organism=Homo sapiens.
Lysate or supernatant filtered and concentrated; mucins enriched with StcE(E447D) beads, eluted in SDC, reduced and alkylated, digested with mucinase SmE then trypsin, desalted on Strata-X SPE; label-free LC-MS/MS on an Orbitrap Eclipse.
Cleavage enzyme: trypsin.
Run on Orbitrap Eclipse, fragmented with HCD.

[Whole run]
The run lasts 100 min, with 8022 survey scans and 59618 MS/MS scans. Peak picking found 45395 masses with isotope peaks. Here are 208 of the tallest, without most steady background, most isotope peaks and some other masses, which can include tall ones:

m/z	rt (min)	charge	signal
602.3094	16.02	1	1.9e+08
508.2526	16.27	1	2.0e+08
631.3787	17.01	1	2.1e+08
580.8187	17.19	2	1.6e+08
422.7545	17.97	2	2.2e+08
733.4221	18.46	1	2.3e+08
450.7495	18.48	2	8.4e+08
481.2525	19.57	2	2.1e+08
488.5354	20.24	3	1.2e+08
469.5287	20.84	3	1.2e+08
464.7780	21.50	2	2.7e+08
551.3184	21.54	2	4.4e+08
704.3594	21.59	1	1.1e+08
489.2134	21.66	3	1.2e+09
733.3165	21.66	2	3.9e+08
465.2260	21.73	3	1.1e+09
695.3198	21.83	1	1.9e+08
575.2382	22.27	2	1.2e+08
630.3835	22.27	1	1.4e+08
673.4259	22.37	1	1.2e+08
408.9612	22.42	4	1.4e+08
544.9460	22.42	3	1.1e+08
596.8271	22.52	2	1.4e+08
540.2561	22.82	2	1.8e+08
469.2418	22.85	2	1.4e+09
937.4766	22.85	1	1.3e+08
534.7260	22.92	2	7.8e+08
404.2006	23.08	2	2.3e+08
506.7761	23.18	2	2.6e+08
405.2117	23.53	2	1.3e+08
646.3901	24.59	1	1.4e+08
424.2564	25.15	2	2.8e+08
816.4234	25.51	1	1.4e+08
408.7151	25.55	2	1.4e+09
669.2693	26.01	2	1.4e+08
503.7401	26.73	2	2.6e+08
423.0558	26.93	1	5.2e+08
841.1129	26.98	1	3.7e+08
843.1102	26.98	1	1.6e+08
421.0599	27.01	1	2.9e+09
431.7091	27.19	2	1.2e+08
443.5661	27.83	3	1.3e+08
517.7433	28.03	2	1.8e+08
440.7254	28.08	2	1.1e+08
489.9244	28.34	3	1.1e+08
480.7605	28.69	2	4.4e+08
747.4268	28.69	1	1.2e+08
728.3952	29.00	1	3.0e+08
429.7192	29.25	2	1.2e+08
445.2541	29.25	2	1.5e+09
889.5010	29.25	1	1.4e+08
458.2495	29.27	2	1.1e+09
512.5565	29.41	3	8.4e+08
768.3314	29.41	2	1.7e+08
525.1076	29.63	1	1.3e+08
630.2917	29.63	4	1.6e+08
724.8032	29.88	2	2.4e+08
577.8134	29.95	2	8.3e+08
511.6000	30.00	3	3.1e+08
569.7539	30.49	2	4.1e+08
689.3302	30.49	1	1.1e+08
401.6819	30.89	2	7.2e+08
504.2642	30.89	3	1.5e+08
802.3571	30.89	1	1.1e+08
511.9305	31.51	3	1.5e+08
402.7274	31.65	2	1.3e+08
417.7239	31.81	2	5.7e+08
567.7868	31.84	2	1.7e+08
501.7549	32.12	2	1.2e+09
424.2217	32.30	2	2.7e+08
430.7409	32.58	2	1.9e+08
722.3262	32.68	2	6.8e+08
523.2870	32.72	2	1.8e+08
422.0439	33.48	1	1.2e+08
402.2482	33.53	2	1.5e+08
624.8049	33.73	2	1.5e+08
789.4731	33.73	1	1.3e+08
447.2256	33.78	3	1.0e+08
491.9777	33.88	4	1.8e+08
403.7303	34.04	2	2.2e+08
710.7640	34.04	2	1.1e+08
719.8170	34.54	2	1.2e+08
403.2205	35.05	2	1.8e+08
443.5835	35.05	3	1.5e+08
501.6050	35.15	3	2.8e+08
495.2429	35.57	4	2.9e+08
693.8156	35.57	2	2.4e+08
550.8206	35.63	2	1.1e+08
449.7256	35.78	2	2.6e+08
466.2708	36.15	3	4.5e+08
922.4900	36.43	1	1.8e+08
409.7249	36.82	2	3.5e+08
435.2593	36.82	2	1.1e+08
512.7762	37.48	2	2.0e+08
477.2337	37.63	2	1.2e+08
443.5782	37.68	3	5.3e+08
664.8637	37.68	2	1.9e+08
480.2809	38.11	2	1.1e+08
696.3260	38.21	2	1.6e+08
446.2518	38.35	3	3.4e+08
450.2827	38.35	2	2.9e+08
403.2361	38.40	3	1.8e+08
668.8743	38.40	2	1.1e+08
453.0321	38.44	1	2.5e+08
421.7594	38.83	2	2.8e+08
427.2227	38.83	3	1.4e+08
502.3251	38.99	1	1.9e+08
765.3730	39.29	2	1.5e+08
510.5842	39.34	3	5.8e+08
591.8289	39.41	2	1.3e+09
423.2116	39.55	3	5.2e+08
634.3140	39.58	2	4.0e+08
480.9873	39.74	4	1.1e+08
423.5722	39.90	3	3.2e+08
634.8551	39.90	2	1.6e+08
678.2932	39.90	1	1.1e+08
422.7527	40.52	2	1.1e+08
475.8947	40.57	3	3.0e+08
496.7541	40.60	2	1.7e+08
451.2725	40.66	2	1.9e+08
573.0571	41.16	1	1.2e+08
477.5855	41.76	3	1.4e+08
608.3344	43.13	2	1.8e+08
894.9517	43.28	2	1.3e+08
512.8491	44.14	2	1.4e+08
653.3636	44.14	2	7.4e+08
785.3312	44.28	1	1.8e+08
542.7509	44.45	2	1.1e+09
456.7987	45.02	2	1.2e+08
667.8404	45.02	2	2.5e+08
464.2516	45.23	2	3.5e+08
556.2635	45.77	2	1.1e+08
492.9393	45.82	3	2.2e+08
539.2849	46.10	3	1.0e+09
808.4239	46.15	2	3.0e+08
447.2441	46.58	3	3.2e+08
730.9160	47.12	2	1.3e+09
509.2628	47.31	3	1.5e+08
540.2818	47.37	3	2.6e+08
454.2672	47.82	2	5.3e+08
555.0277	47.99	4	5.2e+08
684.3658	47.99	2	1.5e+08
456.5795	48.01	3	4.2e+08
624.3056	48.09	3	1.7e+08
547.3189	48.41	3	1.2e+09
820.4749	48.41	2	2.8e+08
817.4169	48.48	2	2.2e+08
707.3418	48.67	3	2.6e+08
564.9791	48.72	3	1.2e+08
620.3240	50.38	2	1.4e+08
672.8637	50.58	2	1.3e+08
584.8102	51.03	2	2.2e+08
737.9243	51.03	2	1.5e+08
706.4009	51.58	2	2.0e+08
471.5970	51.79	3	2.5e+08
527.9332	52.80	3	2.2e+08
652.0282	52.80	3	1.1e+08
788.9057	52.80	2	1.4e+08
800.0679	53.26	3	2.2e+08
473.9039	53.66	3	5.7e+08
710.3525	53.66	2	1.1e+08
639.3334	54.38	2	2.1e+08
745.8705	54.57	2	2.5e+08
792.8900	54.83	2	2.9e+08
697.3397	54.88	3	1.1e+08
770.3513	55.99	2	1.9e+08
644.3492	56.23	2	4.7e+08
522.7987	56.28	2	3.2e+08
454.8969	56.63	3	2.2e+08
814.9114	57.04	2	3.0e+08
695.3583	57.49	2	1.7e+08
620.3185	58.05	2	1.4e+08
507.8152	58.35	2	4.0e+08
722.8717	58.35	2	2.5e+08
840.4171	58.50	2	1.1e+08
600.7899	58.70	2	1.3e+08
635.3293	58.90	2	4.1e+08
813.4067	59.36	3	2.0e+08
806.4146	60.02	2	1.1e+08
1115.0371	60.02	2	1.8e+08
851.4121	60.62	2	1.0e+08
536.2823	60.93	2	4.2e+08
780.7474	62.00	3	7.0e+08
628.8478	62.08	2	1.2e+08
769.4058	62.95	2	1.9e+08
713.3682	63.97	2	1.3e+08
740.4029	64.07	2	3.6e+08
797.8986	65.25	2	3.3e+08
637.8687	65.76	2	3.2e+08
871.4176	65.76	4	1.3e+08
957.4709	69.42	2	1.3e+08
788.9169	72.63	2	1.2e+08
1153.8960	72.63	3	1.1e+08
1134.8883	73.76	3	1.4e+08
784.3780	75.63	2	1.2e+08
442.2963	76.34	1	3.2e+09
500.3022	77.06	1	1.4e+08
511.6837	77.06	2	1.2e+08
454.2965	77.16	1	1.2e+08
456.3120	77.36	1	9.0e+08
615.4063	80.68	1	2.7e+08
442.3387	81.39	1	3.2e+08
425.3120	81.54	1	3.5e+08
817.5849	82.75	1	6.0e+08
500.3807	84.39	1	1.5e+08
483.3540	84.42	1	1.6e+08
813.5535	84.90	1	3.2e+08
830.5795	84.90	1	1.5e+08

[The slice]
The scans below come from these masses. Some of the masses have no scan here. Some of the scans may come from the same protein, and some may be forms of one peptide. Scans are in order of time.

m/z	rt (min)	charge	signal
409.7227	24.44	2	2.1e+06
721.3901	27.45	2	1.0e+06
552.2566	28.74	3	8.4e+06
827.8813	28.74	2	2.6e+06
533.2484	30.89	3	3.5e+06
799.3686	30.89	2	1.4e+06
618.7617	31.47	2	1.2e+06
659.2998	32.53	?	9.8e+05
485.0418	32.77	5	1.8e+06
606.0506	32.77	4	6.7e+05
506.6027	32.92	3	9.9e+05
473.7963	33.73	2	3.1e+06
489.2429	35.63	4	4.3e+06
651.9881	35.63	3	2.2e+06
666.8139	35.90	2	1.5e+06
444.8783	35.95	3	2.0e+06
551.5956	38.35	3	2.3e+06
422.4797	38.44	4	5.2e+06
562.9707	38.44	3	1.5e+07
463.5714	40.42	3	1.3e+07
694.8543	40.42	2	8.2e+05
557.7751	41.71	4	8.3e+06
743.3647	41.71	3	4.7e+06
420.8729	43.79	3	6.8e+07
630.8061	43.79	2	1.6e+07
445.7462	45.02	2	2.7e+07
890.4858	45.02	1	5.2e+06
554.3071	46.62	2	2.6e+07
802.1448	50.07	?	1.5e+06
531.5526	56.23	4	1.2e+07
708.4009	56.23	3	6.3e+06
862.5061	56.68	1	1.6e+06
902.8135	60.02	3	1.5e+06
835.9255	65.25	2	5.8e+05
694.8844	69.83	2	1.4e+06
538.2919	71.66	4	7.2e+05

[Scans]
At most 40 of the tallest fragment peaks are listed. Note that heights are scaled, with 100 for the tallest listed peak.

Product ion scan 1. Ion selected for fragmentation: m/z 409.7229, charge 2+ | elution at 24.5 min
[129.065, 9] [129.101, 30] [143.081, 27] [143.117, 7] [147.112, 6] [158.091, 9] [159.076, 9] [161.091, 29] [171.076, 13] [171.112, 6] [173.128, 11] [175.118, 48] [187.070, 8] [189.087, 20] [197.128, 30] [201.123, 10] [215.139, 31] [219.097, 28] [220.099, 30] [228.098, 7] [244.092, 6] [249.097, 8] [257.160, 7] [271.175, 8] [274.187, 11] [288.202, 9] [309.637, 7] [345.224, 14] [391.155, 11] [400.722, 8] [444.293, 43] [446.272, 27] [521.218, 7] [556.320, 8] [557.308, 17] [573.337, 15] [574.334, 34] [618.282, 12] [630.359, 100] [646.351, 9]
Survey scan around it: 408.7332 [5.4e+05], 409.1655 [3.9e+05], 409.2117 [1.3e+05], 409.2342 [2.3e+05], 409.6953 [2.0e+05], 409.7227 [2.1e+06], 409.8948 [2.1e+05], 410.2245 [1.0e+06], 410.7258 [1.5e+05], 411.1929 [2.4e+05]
Suggested sequence: STGEGVIR, confident, 99%
Protein: Calsyntenin-1 (CLSTN1, O94985)
Assignments:
- y1, 175.118
- y2, 288.202
- y4, 444.293
- y5, 573.337
- y6, 630.359
- b2, 189.087
- y1-NH3, 158.091
- y2-NH3, 271.175
- b2-H2O, 171.076
- b3-H2O, 228.098
- a2, 161.091
- precursor-H2O(2+), 400.722
- int(TG), 159.076
- int(GE), 187.070
- int(GEG), 244.092

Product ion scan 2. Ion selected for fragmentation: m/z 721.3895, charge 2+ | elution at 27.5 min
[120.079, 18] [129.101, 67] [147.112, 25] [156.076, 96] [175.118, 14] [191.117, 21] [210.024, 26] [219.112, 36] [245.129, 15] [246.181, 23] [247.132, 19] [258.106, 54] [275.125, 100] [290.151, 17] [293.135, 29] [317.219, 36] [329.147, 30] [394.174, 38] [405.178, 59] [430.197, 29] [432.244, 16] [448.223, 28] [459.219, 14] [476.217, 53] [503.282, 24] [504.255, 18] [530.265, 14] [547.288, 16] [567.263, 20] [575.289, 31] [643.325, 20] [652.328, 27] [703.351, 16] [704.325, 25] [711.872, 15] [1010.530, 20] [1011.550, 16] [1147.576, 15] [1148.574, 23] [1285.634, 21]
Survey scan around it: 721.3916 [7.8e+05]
Suggested sequence: EKAAAASVPNADGLK, unlikely, 30% / KEAAAASVPNADGLK, unlikely, 5% / other, likely, 65%
Protein: SH3 and PX domain-containing protein 2B (SH3PXD2B, A1X283), if the peptide is right
Assignments (best match):
- y1, 147.112
- y3, 317.219
- y4, 432.244
- y5, 503.282
- b11, 1010.530
- y1-H2O, 129.101

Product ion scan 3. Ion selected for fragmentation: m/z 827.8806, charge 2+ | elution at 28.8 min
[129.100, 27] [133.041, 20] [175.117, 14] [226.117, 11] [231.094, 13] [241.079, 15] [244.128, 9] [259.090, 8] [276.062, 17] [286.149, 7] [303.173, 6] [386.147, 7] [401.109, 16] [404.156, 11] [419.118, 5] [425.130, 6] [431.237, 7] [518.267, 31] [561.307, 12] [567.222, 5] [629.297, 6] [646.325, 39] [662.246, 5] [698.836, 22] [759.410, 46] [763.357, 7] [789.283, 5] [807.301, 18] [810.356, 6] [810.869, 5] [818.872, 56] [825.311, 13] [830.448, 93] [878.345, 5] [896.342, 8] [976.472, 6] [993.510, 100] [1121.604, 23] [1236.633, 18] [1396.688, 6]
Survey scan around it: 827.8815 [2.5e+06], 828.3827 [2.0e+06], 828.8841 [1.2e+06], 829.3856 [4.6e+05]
Suggested sequence: EEC(cam)DKYALQSQQR, confident, 99%
Protein: 3-ketoacyl-CoA thiolase, mitochondrial (ACAA2, P42765)
Assignments:
- y1, 175.117
- y2, 303.173
- y3, 431.237
- y4, 518.267
- y5, 646.325
- y6, 759.410
- y7, 830.448
- y8, 993.510
- y9, 1121.604
- y9(2+), 561.307
- y10, 1236.633
- y11(2+), 698.836
- y12(2+), 763.357
- b2, 259.090
- b3, 419.118
- b5, 662.246
- b6, 825.311
- b7, 896.342
- y2-NH3, 286.149
- y5-NH3, 629.297
- y8-NH3, 976.472
- b2-H2O, 241.079
- b3-H2O, 401.109
- b6-H2O, 807.301
- b6-H2O(2+), 404.156
- b7-H2O, 878.345
- a2, 231.094
- precursor-H2O(2+), 818.872
- int(DK), 244.128
- int(C(cam)D), 276.062
- int(C(cam)DKY), 567.222

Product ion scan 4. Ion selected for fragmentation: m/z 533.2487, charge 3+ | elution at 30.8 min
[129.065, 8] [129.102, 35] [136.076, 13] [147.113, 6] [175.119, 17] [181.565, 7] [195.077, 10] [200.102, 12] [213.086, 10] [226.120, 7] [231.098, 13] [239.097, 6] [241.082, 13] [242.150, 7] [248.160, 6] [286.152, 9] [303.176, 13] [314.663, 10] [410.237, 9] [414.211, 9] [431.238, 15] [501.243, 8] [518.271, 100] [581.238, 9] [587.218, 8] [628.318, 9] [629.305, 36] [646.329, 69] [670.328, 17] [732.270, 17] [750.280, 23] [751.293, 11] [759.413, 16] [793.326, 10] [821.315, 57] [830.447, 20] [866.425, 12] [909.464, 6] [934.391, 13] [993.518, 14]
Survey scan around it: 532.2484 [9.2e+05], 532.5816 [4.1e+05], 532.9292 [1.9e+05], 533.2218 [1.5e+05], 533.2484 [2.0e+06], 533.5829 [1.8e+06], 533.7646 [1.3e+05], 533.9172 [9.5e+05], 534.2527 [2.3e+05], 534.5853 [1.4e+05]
Relative to scan 3, this peptide measures about 57.02 Da lighter. Recurring here: scan 3's y1, y2, y3, y4, y5, y6, y7 and y8. Shifted by that mass, divided by the ion's charge: scan 3's y11(2+) to 670.328.
Suggested sequence: EECDKYALQSQQR, confident, 99%
Protein: 3-ketoacyl-CoA thiolase, mitochondrial (ACAA2, P42765)
Assignments:
- y1, 175.119
- y2, 303.176
- y3, 431.238
- y4, 518.271
- y5, 646.329
- y6, 759.413
- y7, 830.447
- y8, 993.518
- y11(2+), 670.328
- y2-NH3, 286.152
- y3-NH3, 414.211
- y4-NH3, 501.243
- y5-H2O, 628.318
- y5-NH3, 629.305
- y5-H2O(2+), 314.663
- b2-H2O, 241.082
- b5-H2O, 587.218
- b6-H2O, 750.280
- b7-H2O, 821.315
- b8-H2O, 934.391
- a2, 231.098
- int(LQ), 242.150
- immonium Y, 136.076

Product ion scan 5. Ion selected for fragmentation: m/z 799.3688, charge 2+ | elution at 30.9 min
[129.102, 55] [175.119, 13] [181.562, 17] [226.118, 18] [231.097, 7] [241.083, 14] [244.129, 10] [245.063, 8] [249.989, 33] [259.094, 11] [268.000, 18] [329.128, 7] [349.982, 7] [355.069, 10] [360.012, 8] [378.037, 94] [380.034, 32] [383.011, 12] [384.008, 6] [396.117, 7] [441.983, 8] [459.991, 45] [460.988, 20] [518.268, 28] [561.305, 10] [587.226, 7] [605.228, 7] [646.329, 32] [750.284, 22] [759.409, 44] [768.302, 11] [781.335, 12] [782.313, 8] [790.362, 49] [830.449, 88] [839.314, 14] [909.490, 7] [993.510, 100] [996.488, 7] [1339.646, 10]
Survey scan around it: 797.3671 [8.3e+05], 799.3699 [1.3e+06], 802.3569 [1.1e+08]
The same neutral mass as scan 4, at another charge and at about the same time. The peaks in common include that scan's y1, y4, y5, y6, y7 and y8.
Suggested sequence: EECDKYALQSQQR, confident, 99%
Protein: 3-ketoacyl-CoA thiolase, mitochondrial (ACAA2, P42765)
Assignments:
- y1, 175.119
- y4, 518.268
- y5, 646.329
- y6, 759.409
- y7, 830.449
- y8, 993.510
- y9(2+), 561.305
- y11, 1339.646
- b2, 259.094
- b5, 605.228
- b6, 768.302
- b7, 839.314
- b2-H2O, 241.083
- b6-H2O, 750.284
- a2, 231.097
- precursor-H2O(2+), 790.362
- int(DK), 244.129

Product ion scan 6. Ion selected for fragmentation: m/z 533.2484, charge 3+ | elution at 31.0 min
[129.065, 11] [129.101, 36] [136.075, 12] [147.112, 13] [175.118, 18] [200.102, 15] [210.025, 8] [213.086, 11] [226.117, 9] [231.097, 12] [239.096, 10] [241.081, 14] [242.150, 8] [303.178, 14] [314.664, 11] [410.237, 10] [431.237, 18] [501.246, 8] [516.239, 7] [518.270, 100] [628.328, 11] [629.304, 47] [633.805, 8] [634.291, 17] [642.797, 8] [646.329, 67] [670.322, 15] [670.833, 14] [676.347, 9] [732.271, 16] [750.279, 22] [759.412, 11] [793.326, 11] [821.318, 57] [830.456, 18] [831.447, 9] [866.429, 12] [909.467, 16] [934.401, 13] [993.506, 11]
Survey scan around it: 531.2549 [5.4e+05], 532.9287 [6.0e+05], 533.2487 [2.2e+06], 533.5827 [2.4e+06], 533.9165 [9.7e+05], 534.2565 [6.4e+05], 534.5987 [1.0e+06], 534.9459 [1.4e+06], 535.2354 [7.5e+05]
Same neutral mass as scan 5, in a different charge state and at about the same time. Shared peaks include that scan's y1, y4, y5, y6, y7 and y8.
Suggested sequence: EECDKYALQSQQR, confident, 99%
Protein: 3-ketoacyl-CoA thiolase, mitochondrial (ACAA2, P42765)
Assignments:
- y1, 175.118
- y2, 303.178
- y3, 431.237
- y4, 518.270
- y5, 646.329
- y6, 759.412
- y7, 830.456
- y8, 993.506
- y11(2+), 670.322
- y4-NH3, 501.246
- y5-NH3, 629.304
- y5-H2O(2+), 314.664
- b2-H2O, 241.081
- b6-H2O, 750.279
- b7-H2O, 821.318
- b8-H2O, 934.401
- a2, 231.097
- int(LQ), 242.150
- immonium Y, 136.075

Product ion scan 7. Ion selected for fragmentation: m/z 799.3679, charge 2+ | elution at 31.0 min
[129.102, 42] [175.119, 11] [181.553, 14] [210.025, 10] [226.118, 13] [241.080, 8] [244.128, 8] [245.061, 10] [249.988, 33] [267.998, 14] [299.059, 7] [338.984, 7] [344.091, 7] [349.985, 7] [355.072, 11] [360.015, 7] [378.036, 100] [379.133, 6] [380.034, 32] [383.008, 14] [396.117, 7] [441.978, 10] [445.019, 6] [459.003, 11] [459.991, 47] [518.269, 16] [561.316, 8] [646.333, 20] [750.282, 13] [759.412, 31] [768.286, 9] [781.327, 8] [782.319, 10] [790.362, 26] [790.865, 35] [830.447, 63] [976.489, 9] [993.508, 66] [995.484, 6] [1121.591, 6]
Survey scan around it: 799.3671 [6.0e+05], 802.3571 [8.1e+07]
Same precursor as scan 5 and at about the same time. Shared peaks include that scan's b6, y1, y4, y5, y6, y7, y8 and y9(2+).
Suggested sequence: EECDKYALQSQQR, confident, 99%
Protein: 3-ketoacyl-CoA thiolase, mitochondrial (ACAA2, P42765)
Assignments:
- y1, 175.119
- y4, 518.269
- y5, 646.333
- y6, 759.412
- y7, 830.447
- y8, 993.508
- y9, 1121.591
- y9(2+), 561.316
- b6, 768.286
- y8-NH3, 976.489
- b2-H2O, 241.080
- b3-H2O, 344.091
- b6-H2O, 750.282
- precursor-H2O(2+), 790.362
- precursor-NH3(2+), 790.865
- int(DK), 244.128

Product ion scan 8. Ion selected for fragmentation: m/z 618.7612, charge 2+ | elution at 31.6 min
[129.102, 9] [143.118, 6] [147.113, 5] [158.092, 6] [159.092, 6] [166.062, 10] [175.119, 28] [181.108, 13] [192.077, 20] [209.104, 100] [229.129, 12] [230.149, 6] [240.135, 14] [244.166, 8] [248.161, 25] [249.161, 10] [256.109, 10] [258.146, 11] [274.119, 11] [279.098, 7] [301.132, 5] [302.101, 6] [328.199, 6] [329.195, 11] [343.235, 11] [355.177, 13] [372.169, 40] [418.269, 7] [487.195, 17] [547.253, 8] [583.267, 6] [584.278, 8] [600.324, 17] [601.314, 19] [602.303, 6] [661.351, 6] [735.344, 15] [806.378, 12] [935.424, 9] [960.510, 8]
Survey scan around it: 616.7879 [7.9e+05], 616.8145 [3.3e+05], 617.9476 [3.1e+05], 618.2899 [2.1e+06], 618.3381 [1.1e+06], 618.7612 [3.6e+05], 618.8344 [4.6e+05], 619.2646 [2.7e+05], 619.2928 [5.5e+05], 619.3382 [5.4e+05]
Suggested sequence: DGEEAGAYDGPR, probable, 90%
Protein: Protein disulfide-isomerase A3 (PDIA3, P30101)
Assignments:
- y1, 175.119
- y3, 329.195
- y7, 735.344
- y8, 806.378
- y9, 935.424
- b3, 302.101
- y1-NH3, 158.092

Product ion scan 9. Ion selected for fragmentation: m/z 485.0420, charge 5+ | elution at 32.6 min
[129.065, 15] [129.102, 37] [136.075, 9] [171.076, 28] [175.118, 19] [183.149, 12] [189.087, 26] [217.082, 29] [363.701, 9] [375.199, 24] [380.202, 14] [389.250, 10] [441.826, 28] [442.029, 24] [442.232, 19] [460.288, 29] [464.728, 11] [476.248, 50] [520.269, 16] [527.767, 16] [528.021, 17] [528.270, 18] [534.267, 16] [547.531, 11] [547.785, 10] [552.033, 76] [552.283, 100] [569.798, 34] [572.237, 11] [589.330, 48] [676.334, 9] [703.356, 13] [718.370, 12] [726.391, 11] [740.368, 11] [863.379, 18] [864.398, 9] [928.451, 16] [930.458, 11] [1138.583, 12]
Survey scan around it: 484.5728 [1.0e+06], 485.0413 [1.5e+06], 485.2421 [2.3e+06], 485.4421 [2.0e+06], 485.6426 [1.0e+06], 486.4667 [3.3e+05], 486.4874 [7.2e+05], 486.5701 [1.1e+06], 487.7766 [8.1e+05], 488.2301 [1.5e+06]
Suggested sequence: TDPPKTHMTHHPISDHEATLR, probable, 90%
Protein: HLA class I histocompatibility antigen, A alpha chain (HLA-A, P04439)
Assignments:
- y1, 175.118
- y3, 389.250
- y4, 460.288
- y5, 589.330
- y6, 726.391
- y6(2+), 363.701
- y8, 928.451
- y8(2+), 464.728
- y10, 1138.583
- y10(2+), 569.798
- y10(3+), 380.202
- y18(3+), 703.356
- y19(5+), 441.826
- b2, 217.082
- a2, 189.087
- y19(5+) isotope, 442.029
- y19(5+) 2nd isotope, 442.232
Probably mixed in: YKPESEELTAER (3+, m/z 484.57): y3 375.199, y4 476.248, y6 718.370, b7 863.379

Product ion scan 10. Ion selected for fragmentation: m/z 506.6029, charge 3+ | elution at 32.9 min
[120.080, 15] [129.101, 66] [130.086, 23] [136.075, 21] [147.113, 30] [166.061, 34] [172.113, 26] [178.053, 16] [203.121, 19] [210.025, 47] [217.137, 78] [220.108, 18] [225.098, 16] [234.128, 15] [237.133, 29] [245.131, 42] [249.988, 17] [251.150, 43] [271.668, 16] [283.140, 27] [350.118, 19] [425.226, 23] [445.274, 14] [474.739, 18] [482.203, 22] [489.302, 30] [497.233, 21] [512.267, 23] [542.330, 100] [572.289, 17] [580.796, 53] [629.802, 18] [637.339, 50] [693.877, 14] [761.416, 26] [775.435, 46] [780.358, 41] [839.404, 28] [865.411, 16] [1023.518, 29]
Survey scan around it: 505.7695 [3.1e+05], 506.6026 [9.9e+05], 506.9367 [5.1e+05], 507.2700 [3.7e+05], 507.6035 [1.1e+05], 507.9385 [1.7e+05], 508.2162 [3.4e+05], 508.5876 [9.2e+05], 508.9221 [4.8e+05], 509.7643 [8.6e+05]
Suggested sequence: MLLHSEQHPGQLK, confident, 99%
Protein: Pyrroline-5-carboxylate reductase 1, mitochondrial (PYCR1, P32322)
Assignments:
- y1, 147.113
- y4, 445.274
- y5, 542.330
- y5(2+), 271.668
- y9, 1023.518
- y9(2+), 512.267
- y10(2+), 580.796
- y11(2+), 637.339
- y11(3+), 425.226
- y12(2+), 693.877
- b2, 245.131
- b7, 839.404
- b11(2+), 629.802
- y1-H2O, 129.101
- y1-NH3, 130.086
- a2, 217.137
- int(HS), 225.098
- int(LH), 251.150
- int(PGQ), 283.140

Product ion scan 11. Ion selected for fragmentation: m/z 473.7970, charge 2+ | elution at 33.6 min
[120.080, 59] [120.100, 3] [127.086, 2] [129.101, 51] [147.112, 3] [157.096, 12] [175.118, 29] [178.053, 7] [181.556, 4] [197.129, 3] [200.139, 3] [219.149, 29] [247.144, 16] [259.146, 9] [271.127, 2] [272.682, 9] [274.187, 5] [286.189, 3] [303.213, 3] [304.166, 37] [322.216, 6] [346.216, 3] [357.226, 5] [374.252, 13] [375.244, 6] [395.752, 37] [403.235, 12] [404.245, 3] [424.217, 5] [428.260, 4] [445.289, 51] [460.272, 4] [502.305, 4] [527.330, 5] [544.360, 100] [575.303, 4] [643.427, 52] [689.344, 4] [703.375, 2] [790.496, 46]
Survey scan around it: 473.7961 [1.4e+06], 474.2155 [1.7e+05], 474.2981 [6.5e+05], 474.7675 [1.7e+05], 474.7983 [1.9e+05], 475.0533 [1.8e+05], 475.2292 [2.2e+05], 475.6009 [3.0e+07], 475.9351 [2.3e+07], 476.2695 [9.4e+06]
Suggested sequence: GVFVVAAKR, confident, 99%
Protein: 3-ketoacyl-CoA thiolase, mitochondrial (ACAA2, P42765)
Assignments:
- y1, 175.118
- y2, 303.213
- y3, 374.252
- y4, 445.289
- y5, 544.360
- y5(2+), 272.682
- y6, 643.427
- y6(2+), 322.216
- y7, 790.496
- y7(2+), 395.752
- b2, 157.096
- b3, 304.166
- b4, 403.235
- b5, 502.305
- y2-NH3, 286.189
- y3-NH3, 357.226
- y4-NH3, 428.260
- y5-NH3, 527.330
- a2, 129.101
- int(AK), 200.139
- int(VF-CO), 219.149
- int(VF), 247.144
- int(VFV), 346.216
- immonium F, 120.080

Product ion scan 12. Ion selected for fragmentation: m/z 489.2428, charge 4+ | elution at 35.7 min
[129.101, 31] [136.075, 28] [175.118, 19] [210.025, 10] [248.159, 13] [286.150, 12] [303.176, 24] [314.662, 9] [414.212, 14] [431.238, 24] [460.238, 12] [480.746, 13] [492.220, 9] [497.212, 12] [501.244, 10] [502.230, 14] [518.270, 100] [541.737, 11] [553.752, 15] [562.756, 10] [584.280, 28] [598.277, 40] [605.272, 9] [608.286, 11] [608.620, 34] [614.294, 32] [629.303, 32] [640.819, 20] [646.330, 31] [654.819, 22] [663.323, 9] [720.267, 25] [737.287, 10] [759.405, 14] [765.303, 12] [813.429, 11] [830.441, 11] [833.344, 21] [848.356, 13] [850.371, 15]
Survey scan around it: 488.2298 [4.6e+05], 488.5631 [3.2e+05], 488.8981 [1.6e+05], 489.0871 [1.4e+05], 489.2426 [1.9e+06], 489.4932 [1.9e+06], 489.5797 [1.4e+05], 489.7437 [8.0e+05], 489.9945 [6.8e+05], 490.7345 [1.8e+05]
Compared with scan 3, the neutral mass is about 299.20 Da heavier. Recurring here: scan 3's y1, y2, y3, y4, y5, y6 and y7.
Suggested sequence: ISREECDKYALQSQQR, confident, 99%
Protein: 3-ketoacyl-CoA thiolase, mitochondrial (ACAA2, P42765)
Assignments:
- y1, 175.118
- y2, 303.176
- y3, 431.238
- y4, 518.270
- y5, 646.330
- y6, 759.405
- y7, 830.441
- y15(3+), 614.294
- b7, 833.344
- b9(2+), 562.756
- b10(2+), 598.277
- b11(2+), 654.819
- y2-NH3, 286.150
- y3-NH3, 414.212
- y4-NH3, 501.244
- y5-NH3, 629.303
- y5-H2O(2+), 314.662
- y7-NH3, 813.429
- b9-H2O(2+), 553.752
- immonium Y, 136.075

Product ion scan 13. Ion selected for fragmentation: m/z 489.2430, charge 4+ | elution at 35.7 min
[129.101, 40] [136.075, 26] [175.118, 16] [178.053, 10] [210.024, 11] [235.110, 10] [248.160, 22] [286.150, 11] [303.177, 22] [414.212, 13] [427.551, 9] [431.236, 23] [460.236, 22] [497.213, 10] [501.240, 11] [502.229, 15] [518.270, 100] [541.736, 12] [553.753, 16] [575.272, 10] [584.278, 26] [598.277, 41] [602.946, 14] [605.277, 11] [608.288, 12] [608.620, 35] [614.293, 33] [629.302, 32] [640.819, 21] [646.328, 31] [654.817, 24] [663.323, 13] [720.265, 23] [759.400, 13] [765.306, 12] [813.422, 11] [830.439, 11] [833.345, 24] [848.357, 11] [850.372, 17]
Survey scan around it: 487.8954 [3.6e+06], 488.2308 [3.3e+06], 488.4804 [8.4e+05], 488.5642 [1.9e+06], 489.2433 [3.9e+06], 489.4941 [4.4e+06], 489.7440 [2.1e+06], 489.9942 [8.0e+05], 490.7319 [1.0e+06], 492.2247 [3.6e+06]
Same precursor as scan 12 and at about the same time. Recurring here: that scan's b11(2+), y1, y2, y3, y4, y5, y7 and y15(3+).
Suggested sequence: ISREECDKYALQSQQR, confident, 99%
Protein: 3-ketoacyl-CoA thiolase, mitochondrial (ACAA2, P42765)
Assignments:
- y1, 175.118
- y2, 303.177
- y3, 431.236
- y4, 518.270
- y5, 646.328
- y7, 830.439
- y15(3+), 614.293
- b7, 833.345
- b10(2+), 598.277
- b11(2+), 654.817
- y2-NH3, 286.150
- y3-NH3, 414.212
- y4-NH3, 501.240
- y5-NH3, 629.302
- y7-NH3, 813.422
- b9-H2O(2+), 553.753
- int(YA), 235.110
- int(SREE), 502.229
- immonium Y, 136.075

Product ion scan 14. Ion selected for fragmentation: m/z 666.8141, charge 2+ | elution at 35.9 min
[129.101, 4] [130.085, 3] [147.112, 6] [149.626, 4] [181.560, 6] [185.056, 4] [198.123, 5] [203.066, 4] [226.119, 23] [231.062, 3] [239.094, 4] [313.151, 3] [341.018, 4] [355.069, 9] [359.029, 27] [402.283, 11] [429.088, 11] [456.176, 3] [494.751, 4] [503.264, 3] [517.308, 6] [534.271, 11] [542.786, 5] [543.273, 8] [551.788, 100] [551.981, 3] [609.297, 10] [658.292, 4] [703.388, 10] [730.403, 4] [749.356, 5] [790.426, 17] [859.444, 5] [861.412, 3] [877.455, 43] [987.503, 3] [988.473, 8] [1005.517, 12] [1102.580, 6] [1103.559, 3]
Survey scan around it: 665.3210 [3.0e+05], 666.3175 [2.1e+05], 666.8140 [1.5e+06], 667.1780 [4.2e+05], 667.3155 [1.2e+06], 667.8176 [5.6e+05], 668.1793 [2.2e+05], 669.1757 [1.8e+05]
Suggested sequence: DDPQSSWDRVK, confident, 99%
Protein: Apolipoprotein A-I (APOA1, P15497, Bos taurus), a common contaminant
Assignments:
- y1, 147.112
- y3, 402.283
- y4, 517.308
- y5, 703.388
- y6, 790.426
- y7, 877.455
- y8, 1005.517
- y8(2+), 503.264
- y9, 1102.580
- y9(2+), 551.788
- y10(2+), 609.297
- b2, 231.062
- b4, 456.176
- y1-H2O, 129.101
- y1-NH3, 130.085
- y7-H2O, 859.444
- y8-H2O, 987.503
- y8-NH3, 988.473
- y8-NH3(2+), 494.751
- y9-H2O(2+), 542.786
- y9-NH3(2+), 543.273
- a2, 203.066
- precursor-NH3(2+), 658.292
- int(PQ-CO), 198.123
- int(PQ), 226.119
- int(PQS), 313.151

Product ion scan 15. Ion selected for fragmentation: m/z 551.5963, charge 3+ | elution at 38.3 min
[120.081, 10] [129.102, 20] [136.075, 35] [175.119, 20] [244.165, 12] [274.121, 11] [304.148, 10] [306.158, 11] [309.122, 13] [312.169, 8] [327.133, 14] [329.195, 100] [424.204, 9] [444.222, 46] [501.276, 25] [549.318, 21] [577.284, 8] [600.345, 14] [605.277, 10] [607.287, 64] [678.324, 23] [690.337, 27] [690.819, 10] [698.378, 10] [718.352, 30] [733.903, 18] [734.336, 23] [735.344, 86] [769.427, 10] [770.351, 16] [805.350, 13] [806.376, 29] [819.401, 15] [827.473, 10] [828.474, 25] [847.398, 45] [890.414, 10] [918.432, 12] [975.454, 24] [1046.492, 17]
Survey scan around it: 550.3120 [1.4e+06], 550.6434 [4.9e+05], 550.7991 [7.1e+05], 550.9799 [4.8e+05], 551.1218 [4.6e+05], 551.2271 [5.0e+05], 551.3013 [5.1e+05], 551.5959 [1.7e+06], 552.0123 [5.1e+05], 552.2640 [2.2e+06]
Relative to scan 8, this peptide measures about 416.26 Da heavier. The peaks in common include scan 8's y1, y3, y7 and y8. Shifted by that mass: that scan's b3 to 718.352 (b6 here).
Suggested sequence: IFRDGEEAGAYDGPR, confident, 99%
Protein: Protein disulfide-isomerase A3 (PDIA3, P30101)
Assignments:
- y1, 175.119
- y3, 329.195
- y4, 444.222
- y5, 607.287
- y5(2+), 304.148
- y6, 678.324
- y7, 735.344
- y8, 806.376
- y14(2+), 770.351
- b6, 718.352
- b7, 847.398
- b7(2+), 424.204
- b8, 918.432
- b9, 975.454
- b10, 1046.492
- b11(2+), 605.277
- y3-NH3, 312.169
- a7, 819.401
- immonium F, 120.081
- immonium Y, 136.075

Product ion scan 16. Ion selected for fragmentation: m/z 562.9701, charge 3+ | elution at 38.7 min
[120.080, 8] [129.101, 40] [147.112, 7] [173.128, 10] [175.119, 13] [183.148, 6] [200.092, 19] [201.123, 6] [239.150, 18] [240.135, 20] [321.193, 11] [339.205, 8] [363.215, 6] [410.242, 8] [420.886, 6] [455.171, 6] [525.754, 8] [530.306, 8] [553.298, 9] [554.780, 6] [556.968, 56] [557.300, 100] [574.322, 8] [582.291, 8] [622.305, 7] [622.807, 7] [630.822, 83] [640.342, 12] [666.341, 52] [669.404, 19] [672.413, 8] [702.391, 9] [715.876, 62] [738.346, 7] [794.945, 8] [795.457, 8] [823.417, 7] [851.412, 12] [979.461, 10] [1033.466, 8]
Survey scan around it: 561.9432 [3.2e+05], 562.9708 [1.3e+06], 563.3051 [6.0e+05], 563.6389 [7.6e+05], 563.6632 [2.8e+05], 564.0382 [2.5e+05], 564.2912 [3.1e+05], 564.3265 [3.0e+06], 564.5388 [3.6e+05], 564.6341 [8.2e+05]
Suggested sequence: QKVAPLGEEFREGAR, probable, 90%
Protein: Apolipoprotein A-I (APOA1, P15497, Bos taurus), a common contaminant
Assignments:
- y1, 175.119
- y9(2+), 525.754
- y10(2+), 582.291
- y11(2+), 630.822
- y12(2+), 666.341
- y13(2+), 715.876
- y9-NH3, 1033.466
- y11-NH3(2+), 622.305
- b2-H2O, 239.150
- b2-NH3, 240.135
- b2-H2O(2+), 120.080
- b3-NH3, 339.205
- b4-NH3, 410.242
- precursor-H2O(3+), 556.968
- precursor-NH3(3+), 557.300
- y11-NH3(2+) isotope, 622.807

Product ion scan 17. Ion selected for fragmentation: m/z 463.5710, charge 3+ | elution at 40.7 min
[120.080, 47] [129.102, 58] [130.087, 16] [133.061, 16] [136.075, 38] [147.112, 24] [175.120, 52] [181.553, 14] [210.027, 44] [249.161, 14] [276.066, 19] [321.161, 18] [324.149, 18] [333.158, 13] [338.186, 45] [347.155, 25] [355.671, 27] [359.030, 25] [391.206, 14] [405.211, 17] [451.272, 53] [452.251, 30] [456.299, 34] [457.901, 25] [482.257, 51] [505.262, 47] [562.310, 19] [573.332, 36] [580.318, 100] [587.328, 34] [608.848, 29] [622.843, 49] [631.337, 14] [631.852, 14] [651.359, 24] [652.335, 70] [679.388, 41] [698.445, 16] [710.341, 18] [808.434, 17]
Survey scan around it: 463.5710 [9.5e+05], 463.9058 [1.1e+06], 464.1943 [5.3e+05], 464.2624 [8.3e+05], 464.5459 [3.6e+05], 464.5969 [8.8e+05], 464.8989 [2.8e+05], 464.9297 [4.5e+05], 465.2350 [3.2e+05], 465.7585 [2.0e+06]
Suggested sequence: KWHEEVEIYR, confident, 99%
Protein: Apolipoprotein A-I (APOA1, P15497, Bos taurus), a common contaminant
Assignments:
- y1, 175.120
- y2, 338.186
- y3, 451.272
- y4, 580.318
- y5, 679.388
- y6, 808.434
- b3, 452.251
- b5, 710.341
- b5(2+), 355.671
- b6(2+), 405.211
- y2-NH3, 321.161
- y4-H2O, 562.310
- b5-NH3(2+), 347.155
- precursor-NH3(3+), 457.901
- immonium Y, 136.075

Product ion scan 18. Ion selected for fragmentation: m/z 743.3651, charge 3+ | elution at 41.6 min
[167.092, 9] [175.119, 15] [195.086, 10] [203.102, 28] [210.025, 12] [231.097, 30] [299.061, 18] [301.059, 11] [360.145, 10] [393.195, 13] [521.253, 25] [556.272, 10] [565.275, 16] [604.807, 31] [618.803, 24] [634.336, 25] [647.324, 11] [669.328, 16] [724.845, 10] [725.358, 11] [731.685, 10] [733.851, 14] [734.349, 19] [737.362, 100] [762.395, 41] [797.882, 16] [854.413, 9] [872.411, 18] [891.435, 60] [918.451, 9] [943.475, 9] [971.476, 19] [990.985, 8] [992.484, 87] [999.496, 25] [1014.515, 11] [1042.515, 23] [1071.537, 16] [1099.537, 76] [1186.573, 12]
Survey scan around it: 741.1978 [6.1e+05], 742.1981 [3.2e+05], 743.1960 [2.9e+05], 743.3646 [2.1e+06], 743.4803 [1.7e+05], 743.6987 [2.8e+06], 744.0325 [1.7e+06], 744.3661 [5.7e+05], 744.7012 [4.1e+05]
Suggested sequence: TEELNREVAGHTEQLQMSR, confident, 99%
Protein: Keratin, type I cytoskeletal 19 (KRT19, P08727) (or a close relative)
Assignments:
- y1, 175.119
- y3, 393.195
- y4, 521.253
- y5, 634.336
- y6, 762.395
- y7, 891.435
- y8, 992.484
- y9(2+), 565.275
- y10, 1186.573
- y17(2+), 999.496
- b2, 231.097
- b3, 360.145
- b7, 872.411
- b8, 971.476
- b9, 1042.515
- b10, 1099.537
- b11(2+), 618.803
- b12(2+), 669.328
- b13(2+), 733.851
- b14(2+), 797.882
- b15(2+), 854.413
- b16(2+), 918.451
- y9-H2O(2+), 556.272
- y13-H2O(2+), 734.349
- y17-NH3(2+), 990.985
- b6-H2O, 725.358
- b13-H2O(2+), 724.845
- a2, 203.102
- precursor-H2O(3+), 737.362
- int(GH-CO), 167.092
- int(GH), 195.086

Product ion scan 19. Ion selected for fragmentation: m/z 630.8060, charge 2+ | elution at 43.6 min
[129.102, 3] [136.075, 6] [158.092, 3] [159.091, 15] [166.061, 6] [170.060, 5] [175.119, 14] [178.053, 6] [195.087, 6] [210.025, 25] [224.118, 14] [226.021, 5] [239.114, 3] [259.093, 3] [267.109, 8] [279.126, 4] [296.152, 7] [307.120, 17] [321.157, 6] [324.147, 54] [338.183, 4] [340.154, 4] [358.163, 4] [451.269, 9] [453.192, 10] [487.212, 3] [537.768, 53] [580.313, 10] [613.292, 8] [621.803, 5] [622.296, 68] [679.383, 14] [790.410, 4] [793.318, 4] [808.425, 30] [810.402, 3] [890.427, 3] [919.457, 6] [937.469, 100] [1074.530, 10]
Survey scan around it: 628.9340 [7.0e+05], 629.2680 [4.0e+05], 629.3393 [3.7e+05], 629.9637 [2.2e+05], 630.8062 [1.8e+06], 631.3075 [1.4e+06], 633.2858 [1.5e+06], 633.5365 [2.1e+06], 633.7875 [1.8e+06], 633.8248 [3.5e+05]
Compared with scan 17, this peptide measures about 128.09 Da lighter. Shared peaks include that scan's y1, y2, y3, y4, y5 and y6.
Suggested sequence: WHEEVEIYR, confident, 99%
Protein: Apolipoprotein A-I (APOA1, P15497, Bos taurus), a common contaminant
Assignments:
- y1, 175.119
- y2, 338.183
- y3, 451.269
- y4, 580.313
- y5, 679.383
- y6, 808.425
- y7, 937.469
- y8, 1074.530
- y8(2+), 537.768
- b2, 324.147
- b3, 453.192
- y1-NH3, 158.092
- y2-NH3, 321.157
- y6-H2O, 790.410
- y7-H2O, 919.457
- a2, 296.152
- precursor-H2O(2+), 621.803
- precursor-NH3(2+), 622.296
- int(HE-CO), 239.114
- int(EE), 259.093
- int(HE), 267.109
- int(EEV-H2O), 340.154
- int(EEV), 358.163
- immonium Y, 136.075
- immonium W, 159.091

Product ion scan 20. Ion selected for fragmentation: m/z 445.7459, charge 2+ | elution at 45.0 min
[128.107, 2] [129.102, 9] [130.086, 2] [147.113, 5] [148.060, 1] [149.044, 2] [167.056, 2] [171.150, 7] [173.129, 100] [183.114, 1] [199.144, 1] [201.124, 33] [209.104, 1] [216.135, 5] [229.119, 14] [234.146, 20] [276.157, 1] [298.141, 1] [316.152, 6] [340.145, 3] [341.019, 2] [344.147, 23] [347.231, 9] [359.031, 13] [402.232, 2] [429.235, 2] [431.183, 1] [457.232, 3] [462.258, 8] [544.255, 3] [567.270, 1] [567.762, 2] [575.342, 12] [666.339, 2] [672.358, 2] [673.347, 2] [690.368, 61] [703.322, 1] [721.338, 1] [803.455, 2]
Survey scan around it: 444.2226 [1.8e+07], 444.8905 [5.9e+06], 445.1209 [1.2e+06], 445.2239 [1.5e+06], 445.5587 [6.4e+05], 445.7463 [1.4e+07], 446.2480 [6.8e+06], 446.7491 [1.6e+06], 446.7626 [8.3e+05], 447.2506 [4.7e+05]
Suggested sequence: SLDLDISK, confident, 99%
Protein: 3-ketoacyl-CoA thiolase, mitochondrial (ACAA2, P42765)
Assignments:
- y1, 147.113
- y2, 234.146
- y3, 347.231
- y4, 462.258
- y5, 575.342
- y6, 690.368
- y7, 803.455
- y7(2+), 402.232
- b2, 201.124
- b3, 316.152
- b4, 429.235
- y1-H2O, 129.102
- y1-NH3, 130.086
- y2-H2O, 216.135
- y6-H2O, 672.358
- y6-NH3, 673.347
- b2-H2O, 183.114
- b3-H2O, 298.141
- a2, 173.129
- int(LD), 229.119
- int(DLD), 344.147
- int(LDLD), 457.232

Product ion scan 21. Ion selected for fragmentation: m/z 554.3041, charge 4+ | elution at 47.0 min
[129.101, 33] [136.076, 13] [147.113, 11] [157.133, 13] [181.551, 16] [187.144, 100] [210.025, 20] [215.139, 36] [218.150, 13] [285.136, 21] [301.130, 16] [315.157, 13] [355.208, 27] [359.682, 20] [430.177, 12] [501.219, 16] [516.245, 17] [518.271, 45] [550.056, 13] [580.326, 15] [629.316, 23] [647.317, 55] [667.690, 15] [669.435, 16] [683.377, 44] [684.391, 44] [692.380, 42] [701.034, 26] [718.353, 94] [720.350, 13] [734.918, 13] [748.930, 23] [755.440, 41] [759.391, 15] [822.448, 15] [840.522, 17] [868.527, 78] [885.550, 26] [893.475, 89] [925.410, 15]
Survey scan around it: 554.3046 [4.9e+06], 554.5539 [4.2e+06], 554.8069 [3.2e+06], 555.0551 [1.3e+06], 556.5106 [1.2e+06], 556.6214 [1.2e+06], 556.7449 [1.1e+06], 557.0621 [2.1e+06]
Suggested sequence: LTARLEALKEGGGSLAEYHAK, confident, 99%
Protein: Apolipoprotein A-I (APOA1, P15497, Bos taurus), a common contaminant
Assignments:
- y1, 147.113
- y2, 218.150
- y3, 355.208
- y4, 518.271
- y5, 647.317
- y6, 718.353
- y6(2+), 359.682
- y20(3+), 701.034
- b2, 215.139
- b7, 755.440
- b8, 868.527
- b14(2+), 692.380
- b15(2+), 748.930
- y1-H2O, 129.101
- y5-H2O(2+), 315.157
- b14-H2O(2+), 683.377
- a2, 187.144
- int(YH), 301.130
- immonium Y, 136.076

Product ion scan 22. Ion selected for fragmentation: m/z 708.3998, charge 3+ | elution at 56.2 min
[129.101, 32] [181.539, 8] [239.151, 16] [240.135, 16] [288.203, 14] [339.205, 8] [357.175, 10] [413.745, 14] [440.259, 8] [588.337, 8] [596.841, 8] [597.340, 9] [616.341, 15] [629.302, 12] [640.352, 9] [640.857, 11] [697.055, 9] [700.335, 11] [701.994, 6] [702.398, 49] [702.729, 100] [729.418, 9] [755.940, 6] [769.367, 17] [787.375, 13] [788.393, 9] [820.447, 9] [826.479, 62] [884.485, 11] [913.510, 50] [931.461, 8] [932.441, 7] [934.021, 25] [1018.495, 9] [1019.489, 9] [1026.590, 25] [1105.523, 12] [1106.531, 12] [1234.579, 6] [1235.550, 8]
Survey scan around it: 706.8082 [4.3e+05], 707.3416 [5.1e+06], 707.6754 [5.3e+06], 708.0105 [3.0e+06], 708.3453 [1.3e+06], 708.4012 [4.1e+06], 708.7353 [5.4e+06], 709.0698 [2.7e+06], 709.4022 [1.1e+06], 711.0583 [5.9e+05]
Suggested sequence: QKVQELQDKLSPLAQELR, confident, 99%
Protein: Apolipoprotein A-I (APOA1, P15497, Bos taurus), a common contaminant
Assignments:
- y2, 288.203
- y5, 616.341
- y6, 729.418
- y7, 826.479
- y7(2+), 413.745
- y8, 913.510
- y9, 1026.590
- y13(2+), 755.940
- y14(2+), 820.447
- y15(2+), 884.485
- y16(2+), 934.021
- b2-H2O, 239.151
- b2-NH3, 240.135
- b3-NH3, 339.205
- b10-H2O(2+), 596.841
- b10-NH3(2+), 597.340
- b11-H2O(2+), 640.352
- b11-NH3(2+), 640.857
- precursor-H2O(3+), 702.398
- precursor-NH3(3+), 702.729
- int(VQE), 357.175
Probably mixed in: HTFSGVASVESSSGEAFHVGK (3+, m/z 707.34): y4 440.259, b6 629.302, b8 787.375, y9 931.461, y10 1018.495, y11 1105.523

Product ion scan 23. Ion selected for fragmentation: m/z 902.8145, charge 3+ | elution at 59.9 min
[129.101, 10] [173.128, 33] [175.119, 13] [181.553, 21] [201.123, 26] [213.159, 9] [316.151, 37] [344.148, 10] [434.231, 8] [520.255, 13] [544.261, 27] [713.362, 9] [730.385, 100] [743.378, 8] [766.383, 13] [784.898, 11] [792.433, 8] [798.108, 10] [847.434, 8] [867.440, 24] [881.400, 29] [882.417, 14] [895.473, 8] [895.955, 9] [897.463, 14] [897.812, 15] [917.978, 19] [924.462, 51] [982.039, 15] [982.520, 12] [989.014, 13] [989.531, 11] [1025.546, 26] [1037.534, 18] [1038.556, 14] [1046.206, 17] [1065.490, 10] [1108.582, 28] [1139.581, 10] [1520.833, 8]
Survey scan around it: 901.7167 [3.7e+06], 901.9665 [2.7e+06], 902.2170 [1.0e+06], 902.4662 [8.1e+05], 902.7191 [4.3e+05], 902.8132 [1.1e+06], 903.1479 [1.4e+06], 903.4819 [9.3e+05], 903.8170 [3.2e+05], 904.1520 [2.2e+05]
Suggested sequence: SLDLDISKTNVNGGAIALGHPLGGSGSR, confident, 99%
Protein: 3-ketoacyl-CoA thiolase, mitochondrial (ACAA2, P42765)
Assignments:
- y1, 175.119
- y6, 520.255
- y8, 730.385
- y9, 867.440
- y9(2+), 434.231
- y10, 924.462
- y11, 1037.534
- y12, 1108.582
- y20(2+), 917.978
- y21(2+), 982.039
- y22(2+), 1025.546
- y24(2+), 1139.581
- b2, 201.123
- b3, 316.151
- b5, 544.261
- b15(2+), 743.378
- b20(2+), 989.014
- y8-NH3, 713.362
- a2, 173.128
- int(DLD), 344.148

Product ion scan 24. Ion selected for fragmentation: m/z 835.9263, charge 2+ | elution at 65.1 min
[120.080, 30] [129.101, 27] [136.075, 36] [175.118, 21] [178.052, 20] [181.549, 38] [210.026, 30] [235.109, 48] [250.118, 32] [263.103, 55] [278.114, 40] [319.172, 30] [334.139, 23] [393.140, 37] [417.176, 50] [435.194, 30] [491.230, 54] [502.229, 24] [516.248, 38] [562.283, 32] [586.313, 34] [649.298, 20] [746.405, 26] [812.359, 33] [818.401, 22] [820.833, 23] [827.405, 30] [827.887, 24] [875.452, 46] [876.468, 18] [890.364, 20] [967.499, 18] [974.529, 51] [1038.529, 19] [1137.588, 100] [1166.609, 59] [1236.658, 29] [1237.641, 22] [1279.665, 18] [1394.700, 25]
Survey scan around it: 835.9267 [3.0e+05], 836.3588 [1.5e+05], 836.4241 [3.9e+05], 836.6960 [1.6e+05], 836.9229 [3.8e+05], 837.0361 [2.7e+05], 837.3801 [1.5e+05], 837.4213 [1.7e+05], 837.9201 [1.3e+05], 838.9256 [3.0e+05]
Suggested sequence: DFATVYVEAIKDSGR, confident, 99%
Protein: Apolipoprotein A-I (APOA1, P15497, Bos taurus), a common contaminant
Assignments:
- y1, 175.118
- y3, 319.172
- y5, 562.283
- y7, 746.405
- y8, 875.452
- y9, 974.529
- y10, 1137.588
- y11, 1236.658
- b2, 263.103
- b3, 334.139
- b4, 435.194
- b11, 1237.641
- b4-H2O, 417.176
- b5-H2O, 516.248
- a2, 235.109
- precursor-NH3(2+), 827.405
- immonium F, 120.080
- immonium Y, 136.075

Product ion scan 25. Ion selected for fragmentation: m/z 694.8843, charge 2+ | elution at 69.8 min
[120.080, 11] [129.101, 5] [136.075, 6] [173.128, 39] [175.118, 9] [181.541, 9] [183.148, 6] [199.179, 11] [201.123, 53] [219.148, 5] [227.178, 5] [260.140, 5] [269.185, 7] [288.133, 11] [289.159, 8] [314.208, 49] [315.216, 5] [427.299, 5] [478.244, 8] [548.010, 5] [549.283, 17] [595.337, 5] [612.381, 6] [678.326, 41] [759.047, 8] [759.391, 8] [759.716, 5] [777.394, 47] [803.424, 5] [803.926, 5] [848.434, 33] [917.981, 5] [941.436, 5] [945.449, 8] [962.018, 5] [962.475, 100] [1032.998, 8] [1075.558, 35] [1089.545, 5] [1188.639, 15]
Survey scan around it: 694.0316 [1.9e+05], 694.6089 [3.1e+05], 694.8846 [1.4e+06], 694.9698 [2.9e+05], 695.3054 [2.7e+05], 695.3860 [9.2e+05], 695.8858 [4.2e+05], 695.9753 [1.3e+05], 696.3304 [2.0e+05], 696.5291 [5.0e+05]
Suggested sequence: SLLINAVEASCIR, confident, 99%
Protein: Pyrroline-5-carboxylate reductase 1, mitochondrial (PYCR1, P32322) (or a close relative)
Assignments:
- y1, 175.118
- y4, 478.244
- y5, 549.283
- y6, 678.326
- y7, 777.394
- y8, 848.434
- y9, 962.475
- y10, 1075.558
- y11, 1188.639
- b2, 201.123
- b3, 314.208
- b4, 427.299
- b6, 612.381
- y7-H2O, 759.391
- y9-NH3, 945.449
- b6-NH3, 595.337
- a2, 173.128
- int(LL-CO), 199.179
- int(LL), 227.178

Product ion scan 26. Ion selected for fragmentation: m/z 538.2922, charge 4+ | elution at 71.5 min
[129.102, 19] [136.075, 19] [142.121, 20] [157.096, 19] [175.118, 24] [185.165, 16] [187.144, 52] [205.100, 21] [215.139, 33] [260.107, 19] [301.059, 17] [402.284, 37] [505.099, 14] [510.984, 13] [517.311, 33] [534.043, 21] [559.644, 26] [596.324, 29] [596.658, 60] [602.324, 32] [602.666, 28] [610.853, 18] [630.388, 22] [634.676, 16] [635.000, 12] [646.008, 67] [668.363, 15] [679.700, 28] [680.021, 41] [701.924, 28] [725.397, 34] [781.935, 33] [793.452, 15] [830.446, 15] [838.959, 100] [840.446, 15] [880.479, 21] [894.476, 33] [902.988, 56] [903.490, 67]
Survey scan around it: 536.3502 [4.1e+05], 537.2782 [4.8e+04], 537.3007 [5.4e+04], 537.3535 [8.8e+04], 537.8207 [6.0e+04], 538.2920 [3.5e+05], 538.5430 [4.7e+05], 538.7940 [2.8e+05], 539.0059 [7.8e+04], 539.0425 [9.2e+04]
Suggested sequence: ITMQNLNDRLASYLDKVR, possible, 50% / LTMQNLNDRLASYLDKVR, possible, 50%
Protein: Keratin, type I cytoskeletal 19 (KRT19, P08727) (or a close relative)
Assignments (best match):
- y1, 175.118
- y3, 402.284
- y4, 517.311
- y5, 630.388
- y6, 793.452
- y7, 880.479
- y10(2+), 610.853
- y11(2+), 668.363
- y12(2+), 725.397
- y13(2+), 781.935
- y14(2+), 838.959
- y14(3+), 559.644
- y15(2+), 902.988
- y15(3+), 602.324
- y16(3+), 646.008
- y17(3+), 679.700
- b2, 215.139
- y14-NH3(2+), 830.446
- y15-NH3(2+), 894.476
- a2, 187.144
- precursor-NH3(4+), 534.043
- int(MQ), 260.107
- immonium Y, 136.075
- y15(2+) isotope, 903.490

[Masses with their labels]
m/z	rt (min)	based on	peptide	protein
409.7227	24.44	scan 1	STGEGVIR	CLSTN1
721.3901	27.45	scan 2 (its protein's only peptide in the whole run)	EKAAAASVPNADGLK (only a guess)	SH3PXD2B, if the peptide is right (rests on one peptide)
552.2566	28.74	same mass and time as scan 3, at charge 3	EEC(cam)DKYALQSQQR	ACAA2
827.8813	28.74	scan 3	EEC(cam)DKYALQSQQR	ACAA2
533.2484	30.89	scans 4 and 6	EECDKYALQSQQR	ACAA2
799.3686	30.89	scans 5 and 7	EECDKYALQSQQR	ACAA2
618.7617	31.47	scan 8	DGEEAGAYDGPR	PDIA3
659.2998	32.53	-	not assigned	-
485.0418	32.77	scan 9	TDPPKTHMTHHPISDHEATLR	HLA-A
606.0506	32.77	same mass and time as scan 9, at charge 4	TDPPKTHMTHHPISDHEATLR	HLA-A
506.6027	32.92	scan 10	MLLHSEQHPGQLK	PYCR1
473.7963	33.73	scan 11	GVFVVAAKR	ACAA2
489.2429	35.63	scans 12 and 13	ISREECDKYALQSQQR	ACAA2
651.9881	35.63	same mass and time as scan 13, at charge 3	ISREECDKYALQSQQR	ACAA2
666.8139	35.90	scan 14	DDPQSSWDRVK	APOA1 of Bos taurus, a contaminant
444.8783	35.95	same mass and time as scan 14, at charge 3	DDPQSSWDRVK	APOA1 of Bos taurus, a contaminant
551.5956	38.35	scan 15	IFRDGEEAGAYDGPR	PDIA3
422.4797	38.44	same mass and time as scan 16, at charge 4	QKVAPLGEEFREGAR	APOA1 of Bos taurus, a contaminant
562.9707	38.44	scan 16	QKVAPLGEEFREGAR	APOA1 of Bos taurus, a contaminant
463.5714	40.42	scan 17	KWHEEVEIYR	APOA1 of Bos taurus, a contaminant
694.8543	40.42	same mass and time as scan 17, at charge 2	KWHEEVEIYR	APOA1 of Bos taurus, a contaminant
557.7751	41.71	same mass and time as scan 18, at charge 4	TEELNREVAGHTEQLQMSR	KRT19 (or a close relative)
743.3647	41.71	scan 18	TEELNREVAGHTEQLQMSR	KRT19 (or a close relative)
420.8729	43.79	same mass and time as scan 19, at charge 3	WHEEVEIYR	APOA1 of Bos taurus, a contaminant
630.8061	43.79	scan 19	WHEEVEIYR	APOA1 of Bos taurus, a contaminant
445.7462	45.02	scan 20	SLDLDISK	ACAA2
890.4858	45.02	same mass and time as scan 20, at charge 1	SLDLDISK	ACAA2
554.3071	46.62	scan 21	LTARLEALKEGGGSLAEYHAK	APOA1 of Bos taurus, a contaminant
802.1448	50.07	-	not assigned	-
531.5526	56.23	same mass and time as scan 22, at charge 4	QKVQELQDKLSPLAQELR	APOA1 of Bos taurus, a contaminant
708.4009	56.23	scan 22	QKVQELQDKLSPLAQELR	APOA1 of Bos taurus, a contaminant
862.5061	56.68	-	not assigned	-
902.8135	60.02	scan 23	SLDLDISKTNVNGGAIALGHPLGGSGSR	ACAA2
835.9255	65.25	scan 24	DFATVYVEAIKDSGR	APOA1 of Bos taurus, a contaminant
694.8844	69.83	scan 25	SLLINAVEASCIR	PYCR1 (or a close relative)
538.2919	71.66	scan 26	ITMQNLNDRLASYLDKVR (I or L uncertain)	KRT19 (or a close relative)

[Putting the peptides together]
- Scans 3, 4, 5, 6, 7, 11, 12, 13, 20 and 23: 5 peptides of 3-ketoacyl-CoA thiolase, mitochondrial (ACAA2, P42765). These scans cover residues 6-14, 174-189 and 333-360 of its 397 residues.
- Scans 8 and 15: 2 peptides of Protein disulfide-isomerase A3 (PDIA3, P30101). These scans cover residues 105-119 of its 505 residues.
- Scans 10 and 25: 2 peptides of Pyrroline-5-carboxylate reductase 1, mitochondrial (PYCR1, P32322). These scans cover residues 216-228 and 252-264 of its 319 residues. 1 of the peptides could also come from a close relative.
- Scans 14, 16, 17, 19, 21, 22 and 24: 7 peptides of Apolipoprotein A-I (APOA1, P15497, Bos taurus), a common contaminant. These scans cover residues 25-50, 130-172 and 197-217 of its 265 residues.
- Scans 18 and 26: 2 peptides of Keratin, type I cytoskeletal 19 (KRT19, P08727). These scans cover residues 82-99 and 275-293 of its 400 residues. 1 of the peptides could also come from a close relative.